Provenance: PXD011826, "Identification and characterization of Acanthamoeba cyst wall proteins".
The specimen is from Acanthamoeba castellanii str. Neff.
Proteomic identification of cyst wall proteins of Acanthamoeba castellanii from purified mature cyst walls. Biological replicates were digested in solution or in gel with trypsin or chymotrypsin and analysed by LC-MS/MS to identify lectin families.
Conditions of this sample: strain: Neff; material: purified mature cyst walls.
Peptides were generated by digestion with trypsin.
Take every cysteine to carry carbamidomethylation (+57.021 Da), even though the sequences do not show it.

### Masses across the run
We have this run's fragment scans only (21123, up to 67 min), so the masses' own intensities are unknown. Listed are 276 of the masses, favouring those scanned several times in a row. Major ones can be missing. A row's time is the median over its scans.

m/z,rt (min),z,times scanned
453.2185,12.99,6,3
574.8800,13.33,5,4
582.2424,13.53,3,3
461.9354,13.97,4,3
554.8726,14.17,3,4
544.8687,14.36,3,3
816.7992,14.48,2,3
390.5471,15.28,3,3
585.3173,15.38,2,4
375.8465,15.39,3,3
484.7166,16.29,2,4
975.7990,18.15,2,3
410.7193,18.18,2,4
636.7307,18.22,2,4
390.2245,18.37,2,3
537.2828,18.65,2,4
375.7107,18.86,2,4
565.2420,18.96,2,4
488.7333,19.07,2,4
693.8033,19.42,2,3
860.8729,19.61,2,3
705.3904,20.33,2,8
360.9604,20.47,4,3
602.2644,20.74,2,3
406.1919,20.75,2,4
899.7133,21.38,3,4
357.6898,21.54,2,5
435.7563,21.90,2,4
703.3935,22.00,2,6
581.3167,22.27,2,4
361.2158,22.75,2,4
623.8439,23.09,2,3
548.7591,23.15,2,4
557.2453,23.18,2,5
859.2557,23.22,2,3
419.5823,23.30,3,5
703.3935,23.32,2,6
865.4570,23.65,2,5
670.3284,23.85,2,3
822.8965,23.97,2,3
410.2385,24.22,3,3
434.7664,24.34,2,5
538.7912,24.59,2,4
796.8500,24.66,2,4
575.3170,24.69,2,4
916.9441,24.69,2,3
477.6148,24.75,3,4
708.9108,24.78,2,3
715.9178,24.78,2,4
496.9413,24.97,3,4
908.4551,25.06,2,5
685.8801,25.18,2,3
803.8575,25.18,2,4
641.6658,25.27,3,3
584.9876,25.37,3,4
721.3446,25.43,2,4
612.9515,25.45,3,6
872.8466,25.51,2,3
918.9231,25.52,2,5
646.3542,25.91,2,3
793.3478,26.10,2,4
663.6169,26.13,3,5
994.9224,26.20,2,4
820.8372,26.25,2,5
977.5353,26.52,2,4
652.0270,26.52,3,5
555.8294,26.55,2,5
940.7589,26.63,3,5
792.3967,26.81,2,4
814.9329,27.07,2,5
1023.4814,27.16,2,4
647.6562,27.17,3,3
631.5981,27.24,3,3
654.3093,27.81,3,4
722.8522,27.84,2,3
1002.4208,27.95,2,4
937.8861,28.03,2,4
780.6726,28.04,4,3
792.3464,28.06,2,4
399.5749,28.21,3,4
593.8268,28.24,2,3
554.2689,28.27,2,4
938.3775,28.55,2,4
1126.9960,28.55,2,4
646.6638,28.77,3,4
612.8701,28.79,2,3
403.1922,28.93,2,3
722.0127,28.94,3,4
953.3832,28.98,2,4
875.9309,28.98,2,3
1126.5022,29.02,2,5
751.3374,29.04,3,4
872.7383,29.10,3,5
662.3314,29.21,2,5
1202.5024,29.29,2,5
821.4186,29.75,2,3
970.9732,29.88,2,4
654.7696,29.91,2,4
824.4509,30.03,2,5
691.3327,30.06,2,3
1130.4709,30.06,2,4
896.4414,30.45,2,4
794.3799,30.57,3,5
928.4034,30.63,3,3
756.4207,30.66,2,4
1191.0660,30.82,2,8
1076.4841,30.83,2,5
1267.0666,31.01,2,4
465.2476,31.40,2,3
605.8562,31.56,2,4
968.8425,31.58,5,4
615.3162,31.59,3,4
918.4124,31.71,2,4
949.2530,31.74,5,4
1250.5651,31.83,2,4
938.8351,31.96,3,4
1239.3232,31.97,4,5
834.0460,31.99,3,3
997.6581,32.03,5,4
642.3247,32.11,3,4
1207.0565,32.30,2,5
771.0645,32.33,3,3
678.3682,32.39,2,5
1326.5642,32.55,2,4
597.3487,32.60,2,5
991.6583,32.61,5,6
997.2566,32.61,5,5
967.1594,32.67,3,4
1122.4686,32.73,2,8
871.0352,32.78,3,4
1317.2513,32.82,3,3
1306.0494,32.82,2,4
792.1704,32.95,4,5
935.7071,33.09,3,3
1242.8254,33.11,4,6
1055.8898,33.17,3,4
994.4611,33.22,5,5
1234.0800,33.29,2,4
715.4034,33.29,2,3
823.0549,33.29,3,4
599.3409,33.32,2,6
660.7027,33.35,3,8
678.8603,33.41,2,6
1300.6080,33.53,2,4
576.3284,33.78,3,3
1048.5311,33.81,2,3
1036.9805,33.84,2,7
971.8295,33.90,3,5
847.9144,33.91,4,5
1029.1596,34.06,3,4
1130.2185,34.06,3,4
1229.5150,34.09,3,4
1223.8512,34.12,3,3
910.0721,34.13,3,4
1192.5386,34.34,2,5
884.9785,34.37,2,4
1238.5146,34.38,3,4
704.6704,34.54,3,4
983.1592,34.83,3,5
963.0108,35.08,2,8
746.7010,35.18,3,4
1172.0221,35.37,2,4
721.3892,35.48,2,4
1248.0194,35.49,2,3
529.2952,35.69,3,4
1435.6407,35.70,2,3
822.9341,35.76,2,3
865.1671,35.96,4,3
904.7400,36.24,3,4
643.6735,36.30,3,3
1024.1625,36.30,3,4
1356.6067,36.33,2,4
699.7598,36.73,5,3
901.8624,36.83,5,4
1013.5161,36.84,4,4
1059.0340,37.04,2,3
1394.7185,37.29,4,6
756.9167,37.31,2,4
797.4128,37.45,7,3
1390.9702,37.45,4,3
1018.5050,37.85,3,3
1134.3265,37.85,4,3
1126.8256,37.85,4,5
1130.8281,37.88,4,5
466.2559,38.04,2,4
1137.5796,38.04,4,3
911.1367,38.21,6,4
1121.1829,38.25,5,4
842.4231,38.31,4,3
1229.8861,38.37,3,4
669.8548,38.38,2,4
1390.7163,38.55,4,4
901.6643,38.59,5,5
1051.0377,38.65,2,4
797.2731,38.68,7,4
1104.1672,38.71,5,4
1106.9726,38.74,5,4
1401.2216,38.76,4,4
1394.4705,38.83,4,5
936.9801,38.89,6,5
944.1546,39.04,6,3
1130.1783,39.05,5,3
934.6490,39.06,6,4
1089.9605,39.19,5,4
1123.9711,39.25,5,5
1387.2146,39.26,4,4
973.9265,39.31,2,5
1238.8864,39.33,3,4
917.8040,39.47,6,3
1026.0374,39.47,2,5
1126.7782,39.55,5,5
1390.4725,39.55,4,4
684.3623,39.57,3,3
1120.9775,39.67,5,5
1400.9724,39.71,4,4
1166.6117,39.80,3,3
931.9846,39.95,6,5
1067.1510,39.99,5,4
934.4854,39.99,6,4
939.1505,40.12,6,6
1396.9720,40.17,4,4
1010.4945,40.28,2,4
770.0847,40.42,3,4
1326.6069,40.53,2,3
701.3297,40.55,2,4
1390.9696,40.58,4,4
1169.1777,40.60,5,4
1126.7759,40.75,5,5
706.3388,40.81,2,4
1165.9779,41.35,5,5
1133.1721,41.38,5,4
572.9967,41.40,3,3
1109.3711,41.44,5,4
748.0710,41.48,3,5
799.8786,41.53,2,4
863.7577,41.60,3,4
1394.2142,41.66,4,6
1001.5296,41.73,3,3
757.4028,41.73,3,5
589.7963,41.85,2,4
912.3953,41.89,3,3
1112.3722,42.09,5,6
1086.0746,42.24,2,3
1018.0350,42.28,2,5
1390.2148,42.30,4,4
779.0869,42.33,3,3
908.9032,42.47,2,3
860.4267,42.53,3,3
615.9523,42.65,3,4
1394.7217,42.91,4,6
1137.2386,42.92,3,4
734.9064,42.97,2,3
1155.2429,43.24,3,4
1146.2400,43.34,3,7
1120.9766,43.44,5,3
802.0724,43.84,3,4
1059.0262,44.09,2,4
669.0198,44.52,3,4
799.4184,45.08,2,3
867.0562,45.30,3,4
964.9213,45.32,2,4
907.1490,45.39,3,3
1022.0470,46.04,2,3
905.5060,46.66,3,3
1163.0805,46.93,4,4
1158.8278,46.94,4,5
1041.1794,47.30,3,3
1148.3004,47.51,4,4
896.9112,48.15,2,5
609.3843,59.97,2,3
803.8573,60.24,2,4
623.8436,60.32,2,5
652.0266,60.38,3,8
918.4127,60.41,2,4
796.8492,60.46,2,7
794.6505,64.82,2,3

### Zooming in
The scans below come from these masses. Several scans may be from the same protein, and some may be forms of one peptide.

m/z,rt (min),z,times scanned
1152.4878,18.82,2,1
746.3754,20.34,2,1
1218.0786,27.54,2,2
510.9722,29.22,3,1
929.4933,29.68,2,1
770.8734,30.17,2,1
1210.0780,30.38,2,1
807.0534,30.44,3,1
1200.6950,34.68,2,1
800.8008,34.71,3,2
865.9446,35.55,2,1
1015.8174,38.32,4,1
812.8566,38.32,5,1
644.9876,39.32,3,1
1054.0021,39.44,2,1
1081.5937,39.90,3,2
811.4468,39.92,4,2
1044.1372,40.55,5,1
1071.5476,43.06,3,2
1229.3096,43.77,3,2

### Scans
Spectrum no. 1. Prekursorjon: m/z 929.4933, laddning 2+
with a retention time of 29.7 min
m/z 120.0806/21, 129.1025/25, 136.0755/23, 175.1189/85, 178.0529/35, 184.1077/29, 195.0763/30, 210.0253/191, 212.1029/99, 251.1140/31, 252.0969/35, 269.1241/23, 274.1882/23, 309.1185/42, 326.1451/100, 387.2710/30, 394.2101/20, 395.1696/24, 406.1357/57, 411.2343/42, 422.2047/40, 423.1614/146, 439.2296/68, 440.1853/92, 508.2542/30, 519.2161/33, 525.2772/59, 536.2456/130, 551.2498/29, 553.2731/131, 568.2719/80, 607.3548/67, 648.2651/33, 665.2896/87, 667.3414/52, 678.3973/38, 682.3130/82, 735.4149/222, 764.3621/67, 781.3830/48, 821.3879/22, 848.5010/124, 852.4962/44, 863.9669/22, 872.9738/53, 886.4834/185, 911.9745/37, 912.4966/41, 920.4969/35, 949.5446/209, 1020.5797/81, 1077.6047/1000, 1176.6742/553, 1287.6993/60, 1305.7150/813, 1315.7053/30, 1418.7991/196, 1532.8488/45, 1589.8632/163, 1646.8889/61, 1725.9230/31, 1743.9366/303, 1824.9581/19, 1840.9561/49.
Peptide matches:
1. NPGGNIEVGATLGAGYIVR (confidence 99%)
From: Carbohydrate binding domain cbm49 protein (ACA1_245650, L8GK98)
Fragment annotation: y11 1077.6047, y13 1305.7150, y12 1176.6742, y18 1743.9366, y7 735.4149, y9 949.5446, y14 1418.7991, y16 1589.8632, b5-17 423.1614, b6 553.2731, b6-17 536.2456, y8 848.5010, b4 326.1451, b2 212.1029, b5 440.1853, b7-17 665.2896, y1 175.1189, b7 682.3130, y10 1020.5797, int(PGGNIE) 568.2719, int(PGGNI) 439.2296, b8-17 764.3621, y5 607.3548, y17 1646.8889, y13-18 1287.6993, a6 525.2772, b8 781.3830, y15 1532.8488, b4-17 309.1185, y6 678.3973, precursor-18^2 920.4969, b3-17 252.0969, b3-18 251.1140, y18-18 1725.9230, b2-17 195.0763, y3 387.2710, a2 184.1077, y2 274.1882, immonium Y 136.0755, b3 269.1241, y18-17^2 863.9669

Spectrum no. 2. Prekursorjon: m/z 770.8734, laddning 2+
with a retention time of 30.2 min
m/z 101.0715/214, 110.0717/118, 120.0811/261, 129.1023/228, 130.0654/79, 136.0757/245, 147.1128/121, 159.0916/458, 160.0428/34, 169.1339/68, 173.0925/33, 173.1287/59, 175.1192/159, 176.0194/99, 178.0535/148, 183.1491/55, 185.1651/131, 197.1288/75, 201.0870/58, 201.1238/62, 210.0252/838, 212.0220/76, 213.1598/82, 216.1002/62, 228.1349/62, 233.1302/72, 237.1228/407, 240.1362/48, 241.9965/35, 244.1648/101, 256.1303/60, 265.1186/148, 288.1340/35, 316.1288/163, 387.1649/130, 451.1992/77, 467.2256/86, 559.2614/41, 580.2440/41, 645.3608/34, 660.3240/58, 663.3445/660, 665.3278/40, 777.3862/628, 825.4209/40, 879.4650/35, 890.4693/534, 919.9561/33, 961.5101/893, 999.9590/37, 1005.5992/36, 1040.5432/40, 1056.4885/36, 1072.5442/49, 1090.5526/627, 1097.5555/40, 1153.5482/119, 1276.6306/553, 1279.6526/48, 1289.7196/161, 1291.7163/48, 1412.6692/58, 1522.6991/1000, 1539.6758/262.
Peptide matches:
1. TYWEALNPVYER (confidence 99%)
From: Uncharacterized protein (ACA1_058380, L8GW87)
Fragment annotation: y8 961.5101, y5 663.3445, y6 777.3862, y9 1090.5526, y10 1276.6306, y7 890.4693, immonium W 159.0916, a2 237.1228, immonium Y 136.0757, int(WE) 316.1288, y1 175.1192, b2 265.1186, int(WEA) 387.1649, y3 467.2256, b3 451.1992, int(PV) 197.1288, int(PV-28) 169.1339, int(LN) 228.1349, int(EA) 201.0870, y9-18 1072.5442, b4 580.2440, int(WE-28) 288.1340, int(EA-28) 173.0925

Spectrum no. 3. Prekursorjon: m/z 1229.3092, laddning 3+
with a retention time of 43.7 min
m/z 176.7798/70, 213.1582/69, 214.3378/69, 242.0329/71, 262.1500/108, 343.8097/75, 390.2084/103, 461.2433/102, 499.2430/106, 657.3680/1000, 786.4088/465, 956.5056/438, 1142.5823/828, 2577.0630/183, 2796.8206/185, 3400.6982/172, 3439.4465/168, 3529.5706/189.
Peptide matches:
1. IVSSGSETVTALQVAFGAPTTAIDQVWGLEPVAGASR (confidence 60%)
From: Carbohydrate binding domain cbm49 protein (ACA1_245650, L8GK98), if the peptide is right
Fragment annotation: y7 657.3680, y11 1142.5823, y8 786.4088, y10 956.5056, y2 262.1500, y4 390.2084, y5 461.2433, b2 213.1582

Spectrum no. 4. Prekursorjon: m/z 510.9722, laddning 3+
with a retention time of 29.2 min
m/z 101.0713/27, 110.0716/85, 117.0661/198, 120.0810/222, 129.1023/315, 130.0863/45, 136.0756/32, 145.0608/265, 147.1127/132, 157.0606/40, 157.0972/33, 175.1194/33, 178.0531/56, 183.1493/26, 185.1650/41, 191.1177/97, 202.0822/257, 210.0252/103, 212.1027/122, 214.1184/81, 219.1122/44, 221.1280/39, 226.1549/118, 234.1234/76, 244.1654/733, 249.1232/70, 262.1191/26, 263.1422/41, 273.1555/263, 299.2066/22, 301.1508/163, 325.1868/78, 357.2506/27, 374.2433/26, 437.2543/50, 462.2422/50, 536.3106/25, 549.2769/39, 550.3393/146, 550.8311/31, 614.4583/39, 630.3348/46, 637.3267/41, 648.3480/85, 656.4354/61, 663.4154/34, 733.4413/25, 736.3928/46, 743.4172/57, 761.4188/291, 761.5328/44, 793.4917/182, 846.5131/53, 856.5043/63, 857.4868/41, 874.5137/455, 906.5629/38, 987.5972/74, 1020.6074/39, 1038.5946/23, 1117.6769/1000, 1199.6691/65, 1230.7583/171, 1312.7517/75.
Peptide matches:
1. SGGVIPNIHSVLIPK (confidence 99%)
From: Histone H2A (ACA1_364730, L8GLJ4)
Fragment annotation: y10 1117.6769, y2 244.1654, y1-18 129.1023, b2 145.0608, a4 273.1555, b3 202.0822, a2 117.0661, y7 793.4917, y11 1230.7583, b4 301.1508, y10-18^2 550.3393, y1 147.1127, int(PN) 212.1027, y2-18 226.1549, immonium H 110.0716, int(PNIHSV) 648.3480, int(GGV) 214.1184, int(IPN) 325.1868, y6 656.4354, int(IHSV) 437.2543, int(PNIH) 462.2422, y1-17 130.0863, int(PNIHS) 549.2769, int(GV) 157.0972, y10-17^2 550.8311, y3 357.2506

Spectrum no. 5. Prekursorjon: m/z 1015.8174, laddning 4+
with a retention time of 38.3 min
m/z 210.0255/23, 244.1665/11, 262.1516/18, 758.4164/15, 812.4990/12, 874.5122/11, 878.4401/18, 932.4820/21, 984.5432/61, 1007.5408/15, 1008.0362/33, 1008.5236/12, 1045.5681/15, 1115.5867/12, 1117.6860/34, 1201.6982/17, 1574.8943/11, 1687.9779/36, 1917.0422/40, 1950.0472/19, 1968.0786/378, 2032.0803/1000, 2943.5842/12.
Peptide matches:
1. HIQLAVRNDEELNKLLQDVTISSGGVIPNIHSVLIPK (confidence 60%)
From: Histone H2A (ACA1_364730, L8GLJ4), if the peptide is right
Fragment annotation: y10 1117.6860, b17^2 1008.0362, b27 2943.5842, y2 244.1665

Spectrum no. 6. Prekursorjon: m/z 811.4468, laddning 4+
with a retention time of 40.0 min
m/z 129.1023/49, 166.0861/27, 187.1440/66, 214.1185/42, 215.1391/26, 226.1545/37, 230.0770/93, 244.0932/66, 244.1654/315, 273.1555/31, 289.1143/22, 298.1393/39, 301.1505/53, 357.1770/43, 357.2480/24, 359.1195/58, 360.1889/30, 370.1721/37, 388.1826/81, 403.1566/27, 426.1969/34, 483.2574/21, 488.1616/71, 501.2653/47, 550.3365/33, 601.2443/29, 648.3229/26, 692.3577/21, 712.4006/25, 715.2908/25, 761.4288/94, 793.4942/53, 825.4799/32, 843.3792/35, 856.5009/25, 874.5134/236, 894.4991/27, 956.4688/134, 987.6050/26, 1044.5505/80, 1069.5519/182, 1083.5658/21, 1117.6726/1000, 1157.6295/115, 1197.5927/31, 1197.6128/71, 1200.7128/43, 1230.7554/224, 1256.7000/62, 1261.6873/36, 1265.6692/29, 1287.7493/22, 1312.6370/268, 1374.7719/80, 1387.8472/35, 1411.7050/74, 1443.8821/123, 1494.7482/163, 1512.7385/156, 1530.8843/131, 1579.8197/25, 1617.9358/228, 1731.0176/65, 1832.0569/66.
Compared with scan 4, this peptide measures about 1711.86 Da heavier. The peaks in common include scan 4's y2, y3, y7, y10 and y11.
Peptide matches:
1. NDEELNKLLQDVTISSGGVIPNIHSVLIPK (confidence 99%)
From: Histone H2A (ACA1_364730, L8GLJ4)
Fragment annotation: y10 1117.6726, y2 244.1654, b11 1312.6370, y16 1617.9358, y11 1230.7554, b9 1069.5519, b13-18 1494.7482, b13 1512.7385, b8 956.4688, y15 1530.8843, y14 1443.8821, b2 230.0770, b12 1411.7050, b10 1197.6128, b4 488.1616, int(QD) 244.0932, int(TI-28) 187.1440, y18 1832.0569, y17 1731.0176, b3 359.1195, y7 793.4942, int(SGGV) 301.1505, y1-18 129.1023, int(ELN) 357.1770, int(GGV) 214.1185, y2-18 226.1545, b7 843.3792, y10-18^2 550.3365, b5 601.2443, int(TI) 215.1391, b6 715.2908, y3 357.2480, int(SSGG) 289.1143

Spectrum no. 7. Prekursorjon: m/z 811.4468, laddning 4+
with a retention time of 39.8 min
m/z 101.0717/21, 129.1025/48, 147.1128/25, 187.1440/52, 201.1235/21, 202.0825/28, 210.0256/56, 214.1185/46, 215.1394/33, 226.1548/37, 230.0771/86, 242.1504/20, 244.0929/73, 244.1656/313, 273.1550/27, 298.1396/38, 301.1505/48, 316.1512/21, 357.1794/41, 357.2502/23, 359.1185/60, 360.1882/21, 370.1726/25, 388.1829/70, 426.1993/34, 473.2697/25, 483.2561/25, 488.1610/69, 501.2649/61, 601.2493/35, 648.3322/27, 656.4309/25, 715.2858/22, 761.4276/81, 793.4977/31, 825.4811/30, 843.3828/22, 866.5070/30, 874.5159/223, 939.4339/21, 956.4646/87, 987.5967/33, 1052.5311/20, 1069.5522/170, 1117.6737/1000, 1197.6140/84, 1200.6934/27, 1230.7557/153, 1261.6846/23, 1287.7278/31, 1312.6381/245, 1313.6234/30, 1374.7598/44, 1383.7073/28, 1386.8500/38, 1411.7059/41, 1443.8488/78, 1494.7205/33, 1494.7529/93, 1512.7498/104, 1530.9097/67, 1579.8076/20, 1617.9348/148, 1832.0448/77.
The same precursor as scan 6 and at about the same time. Recurring here: that scan's y2, y3, y7, y10, y11, y15, y16 and y18.
Peptide matches:
1. NDEELNKLLQDVTISSGGVIPNIHSVLIPK (confidence 99%)
From: Histone H2A (ACA1_364730, L8GLJ4)
Fragment annotation: y10 1117.6737, y2 244.1656, b11 1312.6381, b9 1069.5522, y11 1230.7557, y16 1617.9348, b13 1512.7498, b13-18 1494.7529, b8 956.4646, b2 230.0771, b10 1197.6140, y14 1443.8488, y18 1832.0448, int(QD) 244.0929, b4 488.1610, y15 1530.9097, b3 359.1185, int(TI-28) 187.1440, int(SGGV) 301.1505, y1-18 129.1025, int(GGV) 214.1185, int(ELN) 357.1794, b12 1411.7059, y13 1386.8500, int(DVT-18) 298.1396, y2-18 226.1548, b5 601.2493, int(TI) 215.1394, y7 793.4977, a2 202.0825, a12 1383.7073, y23^2 1200.6934, y1 147.1128, y6 656.4309, y3 357.2502, b6 715.2858, b7 843.3828, int(VT) 201.1235, int(DVT) 316.1512, b8-17 939.4339, immonium Q 101.0717, int(LQ) 242.1504, b9-17 1052.5311

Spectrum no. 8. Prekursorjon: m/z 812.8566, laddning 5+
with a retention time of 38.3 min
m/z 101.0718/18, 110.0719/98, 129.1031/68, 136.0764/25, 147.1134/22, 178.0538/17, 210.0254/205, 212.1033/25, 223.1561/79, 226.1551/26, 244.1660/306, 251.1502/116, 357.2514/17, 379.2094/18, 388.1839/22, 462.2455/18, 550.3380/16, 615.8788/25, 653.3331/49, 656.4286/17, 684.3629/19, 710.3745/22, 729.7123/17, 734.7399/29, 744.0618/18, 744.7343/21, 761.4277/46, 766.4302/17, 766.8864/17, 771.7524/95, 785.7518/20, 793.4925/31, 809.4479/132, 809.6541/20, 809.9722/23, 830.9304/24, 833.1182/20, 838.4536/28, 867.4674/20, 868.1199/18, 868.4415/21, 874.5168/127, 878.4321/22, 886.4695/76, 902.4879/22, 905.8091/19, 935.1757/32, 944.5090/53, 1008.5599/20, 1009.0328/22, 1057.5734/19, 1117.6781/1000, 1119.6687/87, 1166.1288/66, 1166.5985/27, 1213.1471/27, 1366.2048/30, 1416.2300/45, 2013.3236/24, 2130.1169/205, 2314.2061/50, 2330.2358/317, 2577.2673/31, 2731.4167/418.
Relative to scan 6, the neutral mass is about 817.49 Da heavier. The peaks in common include scan 6's y2, y3, y7 and y10. Moved by the same mass: that scan's b11 to 2130.1169 (b18 here), b13 to 2330.2358 (b20 here).
Peptide matches:
1. HIQLAVRNDEELNKLLQDVTISSGGVIPNIHSVLIPK (confidence 90%)
From: Histone H2A (ACA1_364730, L8GLJ4)
Fragment annotation: y10 1117.6781, b25 2731.4167, b20 2330.2358, y2 244.1660, b18 2130.1169, precursor-17^5 809.4479, b2 251.1502, immonium H 110.0719, a2 223.1561, y1-18 129.1031, b11^2 653.3331, y7 793.4925, b25^2 1366.2048, b21-18^2 1213.1471, y2-18 226.1551, y11^2 615.8788, int(PN) 212.1033, b14^2 830.9304, y1 147.1134, precursor-17^5+i 809.6541, int(PNIH) 462.2455, b3 379.2094, immonium Q 101.0718, y3 357.2514, y6 656.4286, b13^2 766.8864, y10-18^2 550.3380

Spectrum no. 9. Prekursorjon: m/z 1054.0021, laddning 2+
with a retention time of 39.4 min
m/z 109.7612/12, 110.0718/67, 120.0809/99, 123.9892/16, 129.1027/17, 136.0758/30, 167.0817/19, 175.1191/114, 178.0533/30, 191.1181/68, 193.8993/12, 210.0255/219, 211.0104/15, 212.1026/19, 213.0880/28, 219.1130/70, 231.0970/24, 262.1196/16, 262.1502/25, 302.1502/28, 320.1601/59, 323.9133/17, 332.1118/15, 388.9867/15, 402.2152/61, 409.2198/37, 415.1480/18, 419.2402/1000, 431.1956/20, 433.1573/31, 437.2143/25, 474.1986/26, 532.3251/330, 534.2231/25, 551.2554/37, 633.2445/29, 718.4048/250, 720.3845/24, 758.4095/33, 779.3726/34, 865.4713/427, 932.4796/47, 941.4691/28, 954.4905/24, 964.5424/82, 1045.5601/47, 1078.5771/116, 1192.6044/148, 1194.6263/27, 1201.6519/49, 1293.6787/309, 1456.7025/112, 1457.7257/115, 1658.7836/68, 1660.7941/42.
Peptide matches:
1. AFTESDYTNNVFWIPFR (confidence 99%)
From: Lysyl oxidase protein (ACA1_289350, L8HJ09)
Fragment annotation: y3 419.2402, y6 865.4713, y4 532.3251, y10 1293.6787, y5 718.4048, y8 1078.5771, y1 175.1191, immonium F 120.0809, y7 964.5424, b2 219.1130, a2 191.1181, y13 1658.7836, y3-17 402.2152, b3 320.1601, int(TESD) 433.1573, immonium Y 136.0758, int(TE-18) 213.0880, b3-18 302.1502, int(TE) 231.0970, b4-18 431.1956, int(ESD) 332.1118

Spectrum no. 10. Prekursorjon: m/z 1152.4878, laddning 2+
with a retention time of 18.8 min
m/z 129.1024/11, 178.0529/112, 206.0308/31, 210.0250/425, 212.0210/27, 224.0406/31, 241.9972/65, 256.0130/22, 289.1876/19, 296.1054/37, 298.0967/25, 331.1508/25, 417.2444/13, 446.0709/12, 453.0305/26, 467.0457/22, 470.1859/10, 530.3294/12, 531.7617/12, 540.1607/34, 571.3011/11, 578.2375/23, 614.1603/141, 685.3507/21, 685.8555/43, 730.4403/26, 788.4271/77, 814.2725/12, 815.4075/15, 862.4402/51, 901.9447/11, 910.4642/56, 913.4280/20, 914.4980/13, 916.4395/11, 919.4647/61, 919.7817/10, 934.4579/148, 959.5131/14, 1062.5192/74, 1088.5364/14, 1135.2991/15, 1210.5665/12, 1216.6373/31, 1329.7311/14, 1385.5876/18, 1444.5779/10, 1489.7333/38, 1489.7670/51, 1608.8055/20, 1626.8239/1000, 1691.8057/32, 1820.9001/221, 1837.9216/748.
Peptide matches: unassigned

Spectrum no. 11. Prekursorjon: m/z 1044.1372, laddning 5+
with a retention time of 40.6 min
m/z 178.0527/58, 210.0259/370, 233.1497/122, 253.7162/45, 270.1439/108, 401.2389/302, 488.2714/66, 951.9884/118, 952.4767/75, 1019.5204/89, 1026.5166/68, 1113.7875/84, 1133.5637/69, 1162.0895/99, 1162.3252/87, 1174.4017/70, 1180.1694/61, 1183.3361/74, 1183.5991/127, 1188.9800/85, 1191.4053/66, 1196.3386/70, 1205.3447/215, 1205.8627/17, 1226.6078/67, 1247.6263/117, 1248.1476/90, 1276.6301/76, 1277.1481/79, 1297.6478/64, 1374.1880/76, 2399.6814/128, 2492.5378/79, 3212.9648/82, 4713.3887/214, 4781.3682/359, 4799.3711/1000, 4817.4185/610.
Peptide matches: no reliable match

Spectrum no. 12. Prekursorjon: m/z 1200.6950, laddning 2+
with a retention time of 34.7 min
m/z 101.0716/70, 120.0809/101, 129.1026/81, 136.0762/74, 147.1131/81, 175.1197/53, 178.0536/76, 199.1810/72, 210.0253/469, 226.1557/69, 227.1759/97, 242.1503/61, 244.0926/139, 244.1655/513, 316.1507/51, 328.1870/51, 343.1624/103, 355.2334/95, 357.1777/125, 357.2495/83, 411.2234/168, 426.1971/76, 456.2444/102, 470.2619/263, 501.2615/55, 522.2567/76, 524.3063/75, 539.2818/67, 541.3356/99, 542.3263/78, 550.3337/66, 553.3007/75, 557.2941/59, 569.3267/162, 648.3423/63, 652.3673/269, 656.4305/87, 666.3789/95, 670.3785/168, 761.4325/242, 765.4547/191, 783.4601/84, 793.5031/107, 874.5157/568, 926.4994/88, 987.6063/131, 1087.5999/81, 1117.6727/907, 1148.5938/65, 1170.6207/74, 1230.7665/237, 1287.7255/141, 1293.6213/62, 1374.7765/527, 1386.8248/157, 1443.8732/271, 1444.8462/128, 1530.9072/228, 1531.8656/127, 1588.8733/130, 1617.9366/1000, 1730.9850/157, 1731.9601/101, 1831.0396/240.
Relative to scan 6, this peptide measures about 842.38 Da lighter. Shared peaks include that scan's y3, y7, y10, y11, y14, y15, y16 and y17. Shifted by that mass: scan 6's b9 to 227.1759 (b2 here), b10 to 355.2334 (b3 here), b11 to 470.2619 (b4 here), b12 to 569.3267 (b5 here).
Peptide matches:
1. LLQDVTISSGGVIPNIHSVLIPK (confidence 99%)
From: Histone H2A (ACA1_364730, L8GLJ4)
Fragment annotation: y16 1617.9366, y10 1117.6727, y2 244.1655, y14 1443.8732, b6-18 652.3673, b4 470.2619, y11 1230.7665, y15 1530.9072, b7-18 765.4547, b6 670.3785, b5 569.3267, y17 1730.9850, y13 1386.8248, int(QD) 244.0926, int(LQD) 357.1777, y7 793.5031, int(QDV) 343.1624, int(LQDV) 456.2444, a5 541.3356, b2 227.1759, b3 355.2334, y6 656.4305, b7 783.4601, y3 357.2495, y1 147.1131, y21^2 1087.5999, y1-18 129.1026, b12 1170.6207, a2 199.1810, immonium Q 101.0716, y2-18 226.1557, int(PNIHSV) 648.3423, int(LQ) 242.1503, int(DVT) 316.1507

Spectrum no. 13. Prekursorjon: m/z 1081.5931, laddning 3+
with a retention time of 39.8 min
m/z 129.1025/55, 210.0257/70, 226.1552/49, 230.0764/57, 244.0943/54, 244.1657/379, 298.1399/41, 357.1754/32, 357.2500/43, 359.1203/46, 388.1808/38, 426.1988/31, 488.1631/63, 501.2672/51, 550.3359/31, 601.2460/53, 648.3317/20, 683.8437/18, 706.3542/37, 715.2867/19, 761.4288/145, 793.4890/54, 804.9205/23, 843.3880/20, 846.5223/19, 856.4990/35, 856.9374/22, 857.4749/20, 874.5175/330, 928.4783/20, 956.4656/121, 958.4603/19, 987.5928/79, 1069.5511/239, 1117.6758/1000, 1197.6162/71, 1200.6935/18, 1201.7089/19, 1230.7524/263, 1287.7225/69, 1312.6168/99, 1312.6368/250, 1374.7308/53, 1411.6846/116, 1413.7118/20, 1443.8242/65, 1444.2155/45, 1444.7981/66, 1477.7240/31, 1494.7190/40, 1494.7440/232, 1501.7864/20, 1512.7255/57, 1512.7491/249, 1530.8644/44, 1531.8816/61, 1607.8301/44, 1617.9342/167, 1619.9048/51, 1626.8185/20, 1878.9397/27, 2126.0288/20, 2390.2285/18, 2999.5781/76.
Same neutral mass as scan 6, at another charge and at about the same time. The peaks in common include scan 6's b12, b13, y2, y3, y7, y10, y11 and y16.
Peptide matches:
1. NDEELNKLLQDVTISSGGVIPNIHSVLIPK (confidence 99%)
From: Histone H2A (ACA1_364730, L8GLJ4)
Fragment annotation: y10 1117.6758, y2 244.1657, y11 1230.7524, b11 1312.6368, b13 1512.7491, b9 1069.5511, b13-18 1494.7440, y16 1617.9342, b8 956.4656, b12 1411.6846, b28 2999.5781, b10 1197.6162, b4 488.1631, b2 230.0764, y1-18 129.1025, y7 793.4890, int(QD) 244.0943, b5 601.2460, y2-18 226.1552, b3 359.1203, b14-18 1607.8301, y3 357.2500, b12^2 706.3542, int(ELN) 357.1754, y10-18^2 550.3359, b14-17^2 804.9205, b15^2 856.9374, b7 843.3880, a8 928.4783, b6 715.2867, y23^2 1200.6935

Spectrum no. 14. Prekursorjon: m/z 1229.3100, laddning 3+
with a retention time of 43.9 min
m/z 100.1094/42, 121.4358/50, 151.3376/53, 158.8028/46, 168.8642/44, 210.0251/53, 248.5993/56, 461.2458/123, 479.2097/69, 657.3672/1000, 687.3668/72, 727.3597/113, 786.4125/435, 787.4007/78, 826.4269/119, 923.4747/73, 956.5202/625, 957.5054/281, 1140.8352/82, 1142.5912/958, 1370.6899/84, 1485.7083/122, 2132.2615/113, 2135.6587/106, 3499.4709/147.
Peptide matches:
1. IVSSGSETVTALQVAFGAPTTAIDQVWGLEPVAGASR (confidence 60%)
From: Carbohydrate binding domain cbm49 protein (ACA1_245650, L8GK98), if the peptide is right
Fragment annotation: y7 657.3672, y11 1142.5912, y10 956.5202, y8 786.4125, y5 461.2458, y16-17^2 826.4269

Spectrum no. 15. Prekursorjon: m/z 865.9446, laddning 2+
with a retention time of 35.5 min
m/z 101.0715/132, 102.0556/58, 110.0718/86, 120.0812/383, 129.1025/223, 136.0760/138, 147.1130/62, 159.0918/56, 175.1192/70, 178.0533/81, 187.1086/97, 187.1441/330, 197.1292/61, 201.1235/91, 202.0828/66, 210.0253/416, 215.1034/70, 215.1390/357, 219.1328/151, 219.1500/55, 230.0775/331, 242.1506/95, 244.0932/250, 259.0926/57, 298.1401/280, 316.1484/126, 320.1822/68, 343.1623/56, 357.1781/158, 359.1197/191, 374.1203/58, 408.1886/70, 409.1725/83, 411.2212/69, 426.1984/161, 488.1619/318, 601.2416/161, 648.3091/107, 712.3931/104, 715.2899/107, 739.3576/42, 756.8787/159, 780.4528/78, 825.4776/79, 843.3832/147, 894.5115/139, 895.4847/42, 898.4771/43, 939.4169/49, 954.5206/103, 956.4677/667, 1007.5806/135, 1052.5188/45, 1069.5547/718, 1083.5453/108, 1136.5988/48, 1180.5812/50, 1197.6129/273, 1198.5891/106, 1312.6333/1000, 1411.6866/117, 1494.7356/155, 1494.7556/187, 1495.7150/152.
Relative to scan 13, the neutral mass is about 1511.88 Da lighter. The peaks in common include scan 13's b5, b6, b7, b8, b9, b10, b11 and b12.
Peptide matches:
1. NDEELNKLLQDVTIS (confidence 99%)
From: Histone H2A (ACA1_364730, L8GLJ4)
Fragment annotation: b11 1312.6333, b9 1069.5547, b8 956.4677, int(TI) 215.1390, b2 230.0775, int(TI-28) 187.1441, b4 488.1619, int(DVT-18) 298.1401, b10 1197.6129, int(QD) 244.0932, b3 359.1197, b5 601.2416, b13^2 756.8787, int(ELN) 357.1781, b13-18 1494.7356, b13-17 1495.7150, y2 219.1328, b7 843.3832, immonium Q 101.0715, int(DVT) 316.1484, b12 1411.6866, b6 715.2899, b11-17^2 648.3091, int(DV-28) 187.1086, int(LQ) 242.1506, y2-18 201.1235, int(DV) 215.1034, y3 320.1822, a2 202.0828, int(TI-18) 197.1292, int(DEE) 374.1203, immonium E 102.0556, int(EE) 259.0926, int(QDV) 343.1623, b10-17 1180.5812, b9-17 1052.5188

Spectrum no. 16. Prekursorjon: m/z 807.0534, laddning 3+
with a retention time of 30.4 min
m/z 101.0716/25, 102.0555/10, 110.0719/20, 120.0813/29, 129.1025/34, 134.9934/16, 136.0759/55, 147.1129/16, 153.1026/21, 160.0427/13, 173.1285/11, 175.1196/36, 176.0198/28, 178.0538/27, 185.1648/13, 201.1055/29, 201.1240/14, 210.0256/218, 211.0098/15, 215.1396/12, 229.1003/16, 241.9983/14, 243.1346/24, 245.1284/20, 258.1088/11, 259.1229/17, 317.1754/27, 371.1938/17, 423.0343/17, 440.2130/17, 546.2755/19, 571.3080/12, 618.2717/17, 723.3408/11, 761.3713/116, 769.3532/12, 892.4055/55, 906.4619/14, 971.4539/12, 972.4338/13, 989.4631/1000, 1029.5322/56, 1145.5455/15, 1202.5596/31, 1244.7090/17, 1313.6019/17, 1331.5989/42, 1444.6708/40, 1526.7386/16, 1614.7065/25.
Peptide matches:
1. IEQSLGSAWN[+0.9840]GAGGVPMSQWNAR picked at isotope +2 (confidence 50%)
2. IEQSLGSAWNGAGGVPMSQWNAR picked at isotope +3 (confidence 40%)
From: Carbohydrate binding domain cbm49 protein (ACA1_245650, L8GK98)
Fragment annotation (best match): y8 989.4631, y6 761.3713, y7 892.4055, y1 175.1196, y11 1202.5596, int(PM-28) 201.1055, immonium Q 101.0716, y15-17 1614.7065, b2 243.1346, y4 546.2755, y13-17 1313.6019, b4-18 440.2130, b3 371.1938, int(PM) 229.1003, y10 1145.5455, int(SL) 201.1240, y8-17 972.4338, b5 571.3080, y8-18 971.4539, a2 215.1396, y14^2 723.3408, int(EQ) 258.1088, int(SL-28) 173.1285, immonium E 102.0555

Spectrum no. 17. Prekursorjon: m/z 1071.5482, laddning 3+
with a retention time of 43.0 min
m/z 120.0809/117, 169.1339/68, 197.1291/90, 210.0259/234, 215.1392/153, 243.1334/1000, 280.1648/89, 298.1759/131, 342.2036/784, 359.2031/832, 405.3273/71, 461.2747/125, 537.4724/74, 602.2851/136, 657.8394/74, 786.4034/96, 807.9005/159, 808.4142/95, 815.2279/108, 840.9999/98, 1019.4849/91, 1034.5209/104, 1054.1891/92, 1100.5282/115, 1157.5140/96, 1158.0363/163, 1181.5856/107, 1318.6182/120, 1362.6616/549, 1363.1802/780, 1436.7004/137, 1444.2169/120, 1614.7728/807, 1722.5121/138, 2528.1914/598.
Peptide matches: unassigned

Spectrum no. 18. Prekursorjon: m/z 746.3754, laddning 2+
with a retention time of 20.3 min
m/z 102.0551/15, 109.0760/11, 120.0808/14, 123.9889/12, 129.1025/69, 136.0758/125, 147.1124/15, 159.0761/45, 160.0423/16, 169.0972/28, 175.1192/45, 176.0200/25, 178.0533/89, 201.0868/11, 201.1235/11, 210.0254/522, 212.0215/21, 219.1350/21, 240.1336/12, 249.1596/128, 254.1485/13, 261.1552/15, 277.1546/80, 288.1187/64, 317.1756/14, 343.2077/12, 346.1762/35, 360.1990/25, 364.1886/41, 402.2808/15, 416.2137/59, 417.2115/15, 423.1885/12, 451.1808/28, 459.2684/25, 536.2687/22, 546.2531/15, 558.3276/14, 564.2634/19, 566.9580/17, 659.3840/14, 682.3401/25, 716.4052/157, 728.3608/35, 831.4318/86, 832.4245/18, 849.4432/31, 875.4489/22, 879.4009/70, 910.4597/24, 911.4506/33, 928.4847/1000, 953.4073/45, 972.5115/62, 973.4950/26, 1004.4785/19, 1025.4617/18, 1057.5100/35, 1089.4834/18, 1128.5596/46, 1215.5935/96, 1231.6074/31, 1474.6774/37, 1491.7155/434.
Peptide matches: no reliable match

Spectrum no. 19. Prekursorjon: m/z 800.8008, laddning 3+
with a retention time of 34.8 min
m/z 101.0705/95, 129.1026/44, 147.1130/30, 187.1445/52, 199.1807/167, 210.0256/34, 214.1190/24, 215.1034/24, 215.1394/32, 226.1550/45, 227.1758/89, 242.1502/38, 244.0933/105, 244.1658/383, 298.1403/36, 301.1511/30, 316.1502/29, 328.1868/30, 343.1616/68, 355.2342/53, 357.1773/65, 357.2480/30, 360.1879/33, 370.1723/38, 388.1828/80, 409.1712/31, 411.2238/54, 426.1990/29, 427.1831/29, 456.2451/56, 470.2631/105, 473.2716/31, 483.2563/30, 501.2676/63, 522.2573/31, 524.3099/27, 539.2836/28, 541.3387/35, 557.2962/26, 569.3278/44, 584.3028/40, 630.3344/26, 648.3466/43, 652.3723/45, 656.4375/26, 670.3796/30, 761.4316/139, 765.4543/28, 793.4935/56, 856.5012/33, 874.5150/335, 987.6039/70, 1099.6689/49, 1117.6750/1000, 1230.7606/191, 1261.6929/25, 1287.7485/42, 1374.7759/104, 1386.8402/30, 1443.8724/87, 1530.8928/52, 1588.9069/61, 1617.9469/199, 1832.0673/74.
The same neutral mass as scan 12, in a different charge state and at about the same time. The peaks in common include scan 12's y6, y7, y10, y11, y13, y14, y15 and y16.
Peptide matches:
1. LLQDVTISSGGVIPNIHSVLIPK (confidence 99%)
From: Histone H2A (ACA1_364730, L8GLJ4)
Fragment annotation: y10 1117.6750, y2 244.1658, y16 1617.9469, y11 1230.7606, a2 199.1807, int(QD) 244.0933, b4 470.2631, immonium Q 101.0705, b2 227.1758, y14 1443.8724, y18 1832.0673, int(QDV) 343.1616, int(LQD) 357.1773, y7 793.4935, int(LQDV) 456.2451, b3 355.2342, y15 1530.8928, int(TI-28) 187.1445, y10-18 1099.6689, y2-18 226.1550, b6-18 652.3723, y1-18 129.1026, b5 569.3278, int(PNIHSV) 648.3466, int(LQ) 242.1502, int(DVT-18) 298.1403, a5 541.3387, int(TI) 215.1394, b6 670.3796, int(SGGV) 301.1511, y13 1386.8402, y1 147.1130, y3 357.2480, int(DVT) 316.1502, b7-18 765.4543, y6 656.4375, int(GGV) 214.1190, int(DV) 215.1034

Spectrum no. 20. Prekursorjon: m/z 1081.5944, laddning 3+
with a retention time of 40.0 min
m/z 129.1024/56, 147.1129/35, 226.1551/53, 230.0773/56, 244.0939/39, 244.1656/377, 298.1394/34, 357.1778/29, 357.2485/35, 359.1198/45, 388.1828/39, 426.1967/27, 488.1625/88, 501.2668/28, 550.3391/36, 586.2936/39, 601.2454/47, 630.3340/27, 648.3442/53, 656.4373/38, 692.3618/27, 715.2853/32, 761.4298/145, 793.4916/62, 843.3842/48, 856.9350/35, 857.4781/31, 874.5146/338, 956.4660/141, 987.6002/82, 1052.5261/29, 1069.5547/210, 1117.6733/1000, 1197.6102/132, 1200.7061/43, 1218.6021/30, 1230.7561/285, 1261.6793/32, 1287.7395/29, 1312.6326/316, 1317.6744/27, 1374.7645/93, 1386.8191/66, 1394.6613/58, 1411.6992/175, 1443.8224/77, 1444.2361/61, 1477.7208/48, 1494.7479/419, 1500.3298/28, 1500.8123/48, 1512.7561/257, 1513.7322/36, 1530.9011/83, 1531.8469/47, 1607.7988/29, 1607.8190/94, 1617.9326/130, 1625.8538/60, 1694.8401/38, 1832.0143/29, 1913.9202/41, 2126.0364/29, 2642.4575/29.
The same neutral mass as scan 6, in a different charge state and at about the same time. Recurring here: scan 6's b13, y2, y3, y7, y10, y11, y15 and y16.
Peptide matches:
1. NDEELNKLLQDVTISSGGVIPNIHSVLIPK (confidence 99%)
From: Histone H2A (ACA1_364730, L8GLJ4)
Fragment annotation: y10 1117.6733, b13-18 1494.7479, y2 244.1656, b11 1312.6326, y11 1230.7561, b13 1512.7561, b9 1069.5547, b12 1411.6992, b8 956.4660, b10 1197.6102, y16 1617.9326, b14-18 1607.8190, b4 488.1625, y15 1530.9011, y7 793.4916, b14 1625.8538, y1-18 129.1024, b2 230.0773, int(PNIHSV) 648.3442, y2-18 226.1551, b7 843.3842, b5 601.2454, b3 359.1198, y23^2 1200.7061, int(QD) 244.0939, y6 656.4373, b15-18 1694.8401, y10-18^2 550.3391, b15^2 856.9350, y1 147.1129, y3 357.2485, b6 715.2853, int(ELN) 357.1778, b9-17 1052.5261

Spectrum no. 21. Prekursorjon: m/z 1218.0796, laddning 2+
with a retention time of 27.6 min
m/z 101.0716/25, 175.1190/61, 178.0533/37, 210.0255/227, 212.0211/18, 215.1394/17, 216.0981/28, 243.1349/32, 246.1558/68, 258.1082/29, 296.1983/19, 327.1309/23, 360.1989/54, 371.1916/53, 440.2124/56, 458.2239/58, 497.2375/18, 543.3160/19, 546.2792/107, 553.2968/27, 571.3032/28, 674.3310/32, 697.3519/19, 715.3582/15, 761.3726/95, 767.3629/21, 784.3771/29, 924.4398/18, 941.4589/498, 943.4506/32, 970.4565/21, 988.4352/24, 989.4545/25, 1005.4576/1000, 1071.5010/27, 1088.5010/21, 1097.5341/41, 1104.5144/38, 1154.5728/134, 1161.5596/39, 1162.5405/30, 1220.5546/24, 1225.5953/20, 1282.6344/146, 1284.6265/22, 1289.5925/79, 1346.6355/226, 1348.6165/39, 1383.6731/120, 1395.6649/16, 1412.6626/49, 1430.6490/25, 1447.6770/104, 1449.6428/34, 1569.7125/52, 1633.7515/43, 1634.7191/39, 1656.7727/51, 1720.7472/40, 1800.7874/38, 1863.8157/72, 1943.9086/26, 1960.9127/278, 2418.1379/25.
Peptide matches:
1. IEQSLGSAWNGAGGVPM[+15.9949]SQWNAR picked at isotope +3 (confidence 95%)
From: Carbohydrate binding domain cbm49 protein (ACA1_245650, L8GK98)
Fragment annotation: y8 1005.4576, y8-64 941.4589, y13 1346.6355, y13-64 1282.6344, y11-64 1154.5728, y4 546.2792, y6 761.3726, y12 1289.5925, y2 246.1558, y1 175.1190, b4 458.2239, b4-18 440.2124, y3 360.1989, b3 371.1916, y10 1161.5596, y9 1104.5144, y5 674.3310, b2 243.1349, int(EQ) 258.1082, int(QS) 216.0981, b5 571.3032, b5-18 553.2968, immonium Q 101.0716, y8-17 988.4352, b7-18 697.3519, a5 543.3160, a2 215.1394, b7 715.3582

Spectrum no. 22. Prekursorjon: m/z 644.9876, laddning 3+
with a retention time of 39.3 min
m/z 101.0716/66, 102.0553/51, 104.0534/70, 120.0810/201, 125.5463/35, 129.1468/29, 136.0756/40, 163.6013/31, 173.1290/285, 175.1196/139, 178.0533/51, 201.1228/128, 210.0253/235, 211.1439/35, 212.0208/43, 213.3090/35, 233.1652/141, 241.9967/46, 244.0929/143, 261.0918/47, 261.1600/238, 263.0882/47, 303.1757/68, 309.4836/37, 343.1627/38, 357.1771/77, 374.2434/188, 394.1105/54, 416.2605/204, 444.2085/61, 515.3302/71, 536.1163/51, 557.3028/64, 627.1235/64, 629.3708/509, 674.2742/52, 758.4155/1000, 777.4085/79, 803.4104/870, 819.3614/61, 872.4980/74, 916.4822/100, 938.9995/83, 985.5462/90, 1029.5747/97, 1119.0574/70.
Peptide matches:
1. TVQDIMMENIENVLQR (confidence 99%)
From: Vesicle-associated membrane protein, putative (ACA1_276490, L8GS45)
Fragment annotation: y6 758.4155, y5 629.3708, a2 173.1290, y3 416.2605, int(QD) 244.0929, y1 175.1196, b2 201.1228, y8 985.5462, int(QDI) 357.1771, y4 515.3302, immonium M 104.0534, y2 303.1757, immonium Q 101.0716, b4 444.2085, b7 819.3614, immonium E 102.0553, int(MM) 263.0882, int(ME) 261.0918, int(VQD) 343.1627

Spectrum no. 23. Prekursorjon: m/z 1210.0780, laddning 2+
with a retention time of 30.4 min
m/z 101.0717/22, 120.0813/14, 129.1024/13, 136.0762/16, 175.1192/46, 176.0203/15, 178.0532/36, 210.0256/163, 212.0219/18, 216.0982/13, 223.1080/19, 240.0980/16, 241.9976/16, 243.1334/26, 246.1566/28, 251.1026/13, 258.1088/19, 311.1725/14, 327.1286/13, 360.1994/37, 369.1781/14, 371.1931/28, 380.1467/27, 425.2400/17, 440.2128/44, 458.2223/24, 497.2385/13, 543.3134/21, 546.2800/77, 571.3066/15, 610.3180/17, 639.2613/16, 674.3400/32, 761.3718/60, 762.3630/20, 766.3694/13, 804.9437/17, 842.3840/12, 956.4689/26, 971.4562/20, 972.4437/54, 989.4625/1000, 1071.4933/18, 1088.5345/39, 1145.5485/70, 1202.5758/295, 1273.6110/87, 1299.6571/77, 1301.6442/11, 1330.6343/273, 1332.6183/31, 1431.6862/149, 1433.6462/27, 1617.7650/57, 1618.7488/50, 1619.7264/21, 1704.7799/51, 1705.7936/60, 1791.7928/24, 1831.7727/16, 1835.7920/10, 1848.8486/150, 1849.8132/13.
Peptide matches:
1. IEQSLGSAWN[+0.9840]GAGGVPMSQWNAR picked at isotope +2 (confidence 55%)
2. IEQSLGSAWNGAGGVPMSQWNAR picked at isotope +3 (confidence 35%)
From: Carbohydrate binding domain cbm49 protein (ACA1_245650, L8GK98)
Fragment annotation (best match): y8 989.4625, y11 1202.5758, y13 1330.6343, y12 1273.6110, y4 546.2800, y10 1145.5485, y6 761.3718, y8-17 972.4437, y1 175.1192, b4-18 440.2128, y9 1088.5345, y3 360.1994, y5 674.3400, y2 246.1566, b3 371.1931, b2 243.1334, b4 458.2223, immonium Q 101.0717, a5 543.3134, y8-18 971.4562, int(EQ) 258.1088, b6-18 610.3180, int(EQ-18) 240.0980, b5 571.3066, int(GGVP) 311.1725, int(QS) 216.0982

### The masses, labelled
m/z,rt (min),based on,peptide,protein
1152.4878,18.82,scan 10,no label,-
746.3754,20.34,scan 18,no label,-
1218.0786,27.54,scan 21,IEQSLGSAWNGAGGVPM[+15.9949]SQWNAR picked at isotope +3,Carbohydrate binding domain cbm49 protein (L8GK98)
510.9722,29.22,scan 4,SGGVIPNIHSVLIPK,Histone H2A (L8GLJ4)
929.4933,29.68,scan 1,NPGGNIEVGATLGAGYIVR,Carbohydrate binding domain cbm49 protein (L8GK98)
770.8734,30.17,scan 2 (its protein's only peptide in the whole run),TYWEALNPVYER,Uncharacterized protein (L8GW87) (rests on one peptide)
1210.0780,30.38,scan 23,IEQSLGSAWN[+0.9840]GAGGVPMSQWNAR picked at isotope +2 (uncertain),Carbohydrate binding domain cbm49 protein (L8GK98)
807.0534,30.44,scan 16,IEQSLGSAWN[+0.9840]GAGGVPMSQWNAR picked at isotope +2 (uncertain),Carbohydrate binding domain cbm49 protein (L8GK98)
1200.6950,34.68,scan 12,LLQDVTISSGGVIPNIHSVLIPK,Histone H2A (L8GLJ4)
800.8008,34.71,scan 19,LLQDVTISSGGVIPNIHSVLIPK,Histone H2A (L8GLJ4)
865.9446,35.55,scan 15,NDEELNKLLQDVTIS,Histone H2A (L8GLJ4)
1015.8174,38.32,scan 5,HIQLAVRNDEELNKLLQDVTISSGGVIPNIHSVLIPK (uncertain),"Histone H2A (L8GLJ4), if the peptide is right"
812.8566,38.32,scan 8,HIQLAVRNDEELNKLLQDVTISSGGVIPNIHSVLIPK,Histone H2A (L8GLJ4)
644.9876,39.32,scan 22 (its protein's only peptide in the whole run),TVQDIMMENIENVLQR,"Vesicle-associated membrane protein, putative (L8GS45) (rests on one peptide)"
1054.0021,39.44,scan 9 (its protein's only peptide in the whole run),AFTESDYTNNVFWIPFR,Lysyl oxidase protein (L8HJ09) (rests on one peptide)
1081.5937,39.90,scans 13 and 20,NDEELNKLLQDVTISSGGVIPNIHSVLIPK,Histone H2A (L8GLJ4)
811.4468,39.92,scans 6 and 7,NDEELNKLLQDVTISSGGVIPNIHSVLIPK,Histone H2A (L8GLJ4)
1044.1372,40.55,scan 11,no label,-
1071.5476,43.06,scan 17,no label,-
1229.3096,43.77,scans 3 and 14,IVSSGSETVTALQVAFGAPTTAIDQVWGLEPVAGASR (uncertain),"Carbohydrate binding domain cbm49 protein (L8GK98), if the peptide is right"

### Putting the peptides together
- Scans 1, 16, 21 and 23: 2 peptides of Carbohydrate binding domain cbm49 protein (ACA1_245650, L8GK98). These scans cover residues 27-49 and 246-264 of its 431 residues. Scans 3 and 14 may belong here too.
- Scans 4, 6, 7, 8, 12, 13, 15, 19 and 20: 5 peptides of Histone H2A (ACA1_364730, L8GLJ4). These scans cover residues 93-129 of its 145 residues. Scan 5 may belong here too.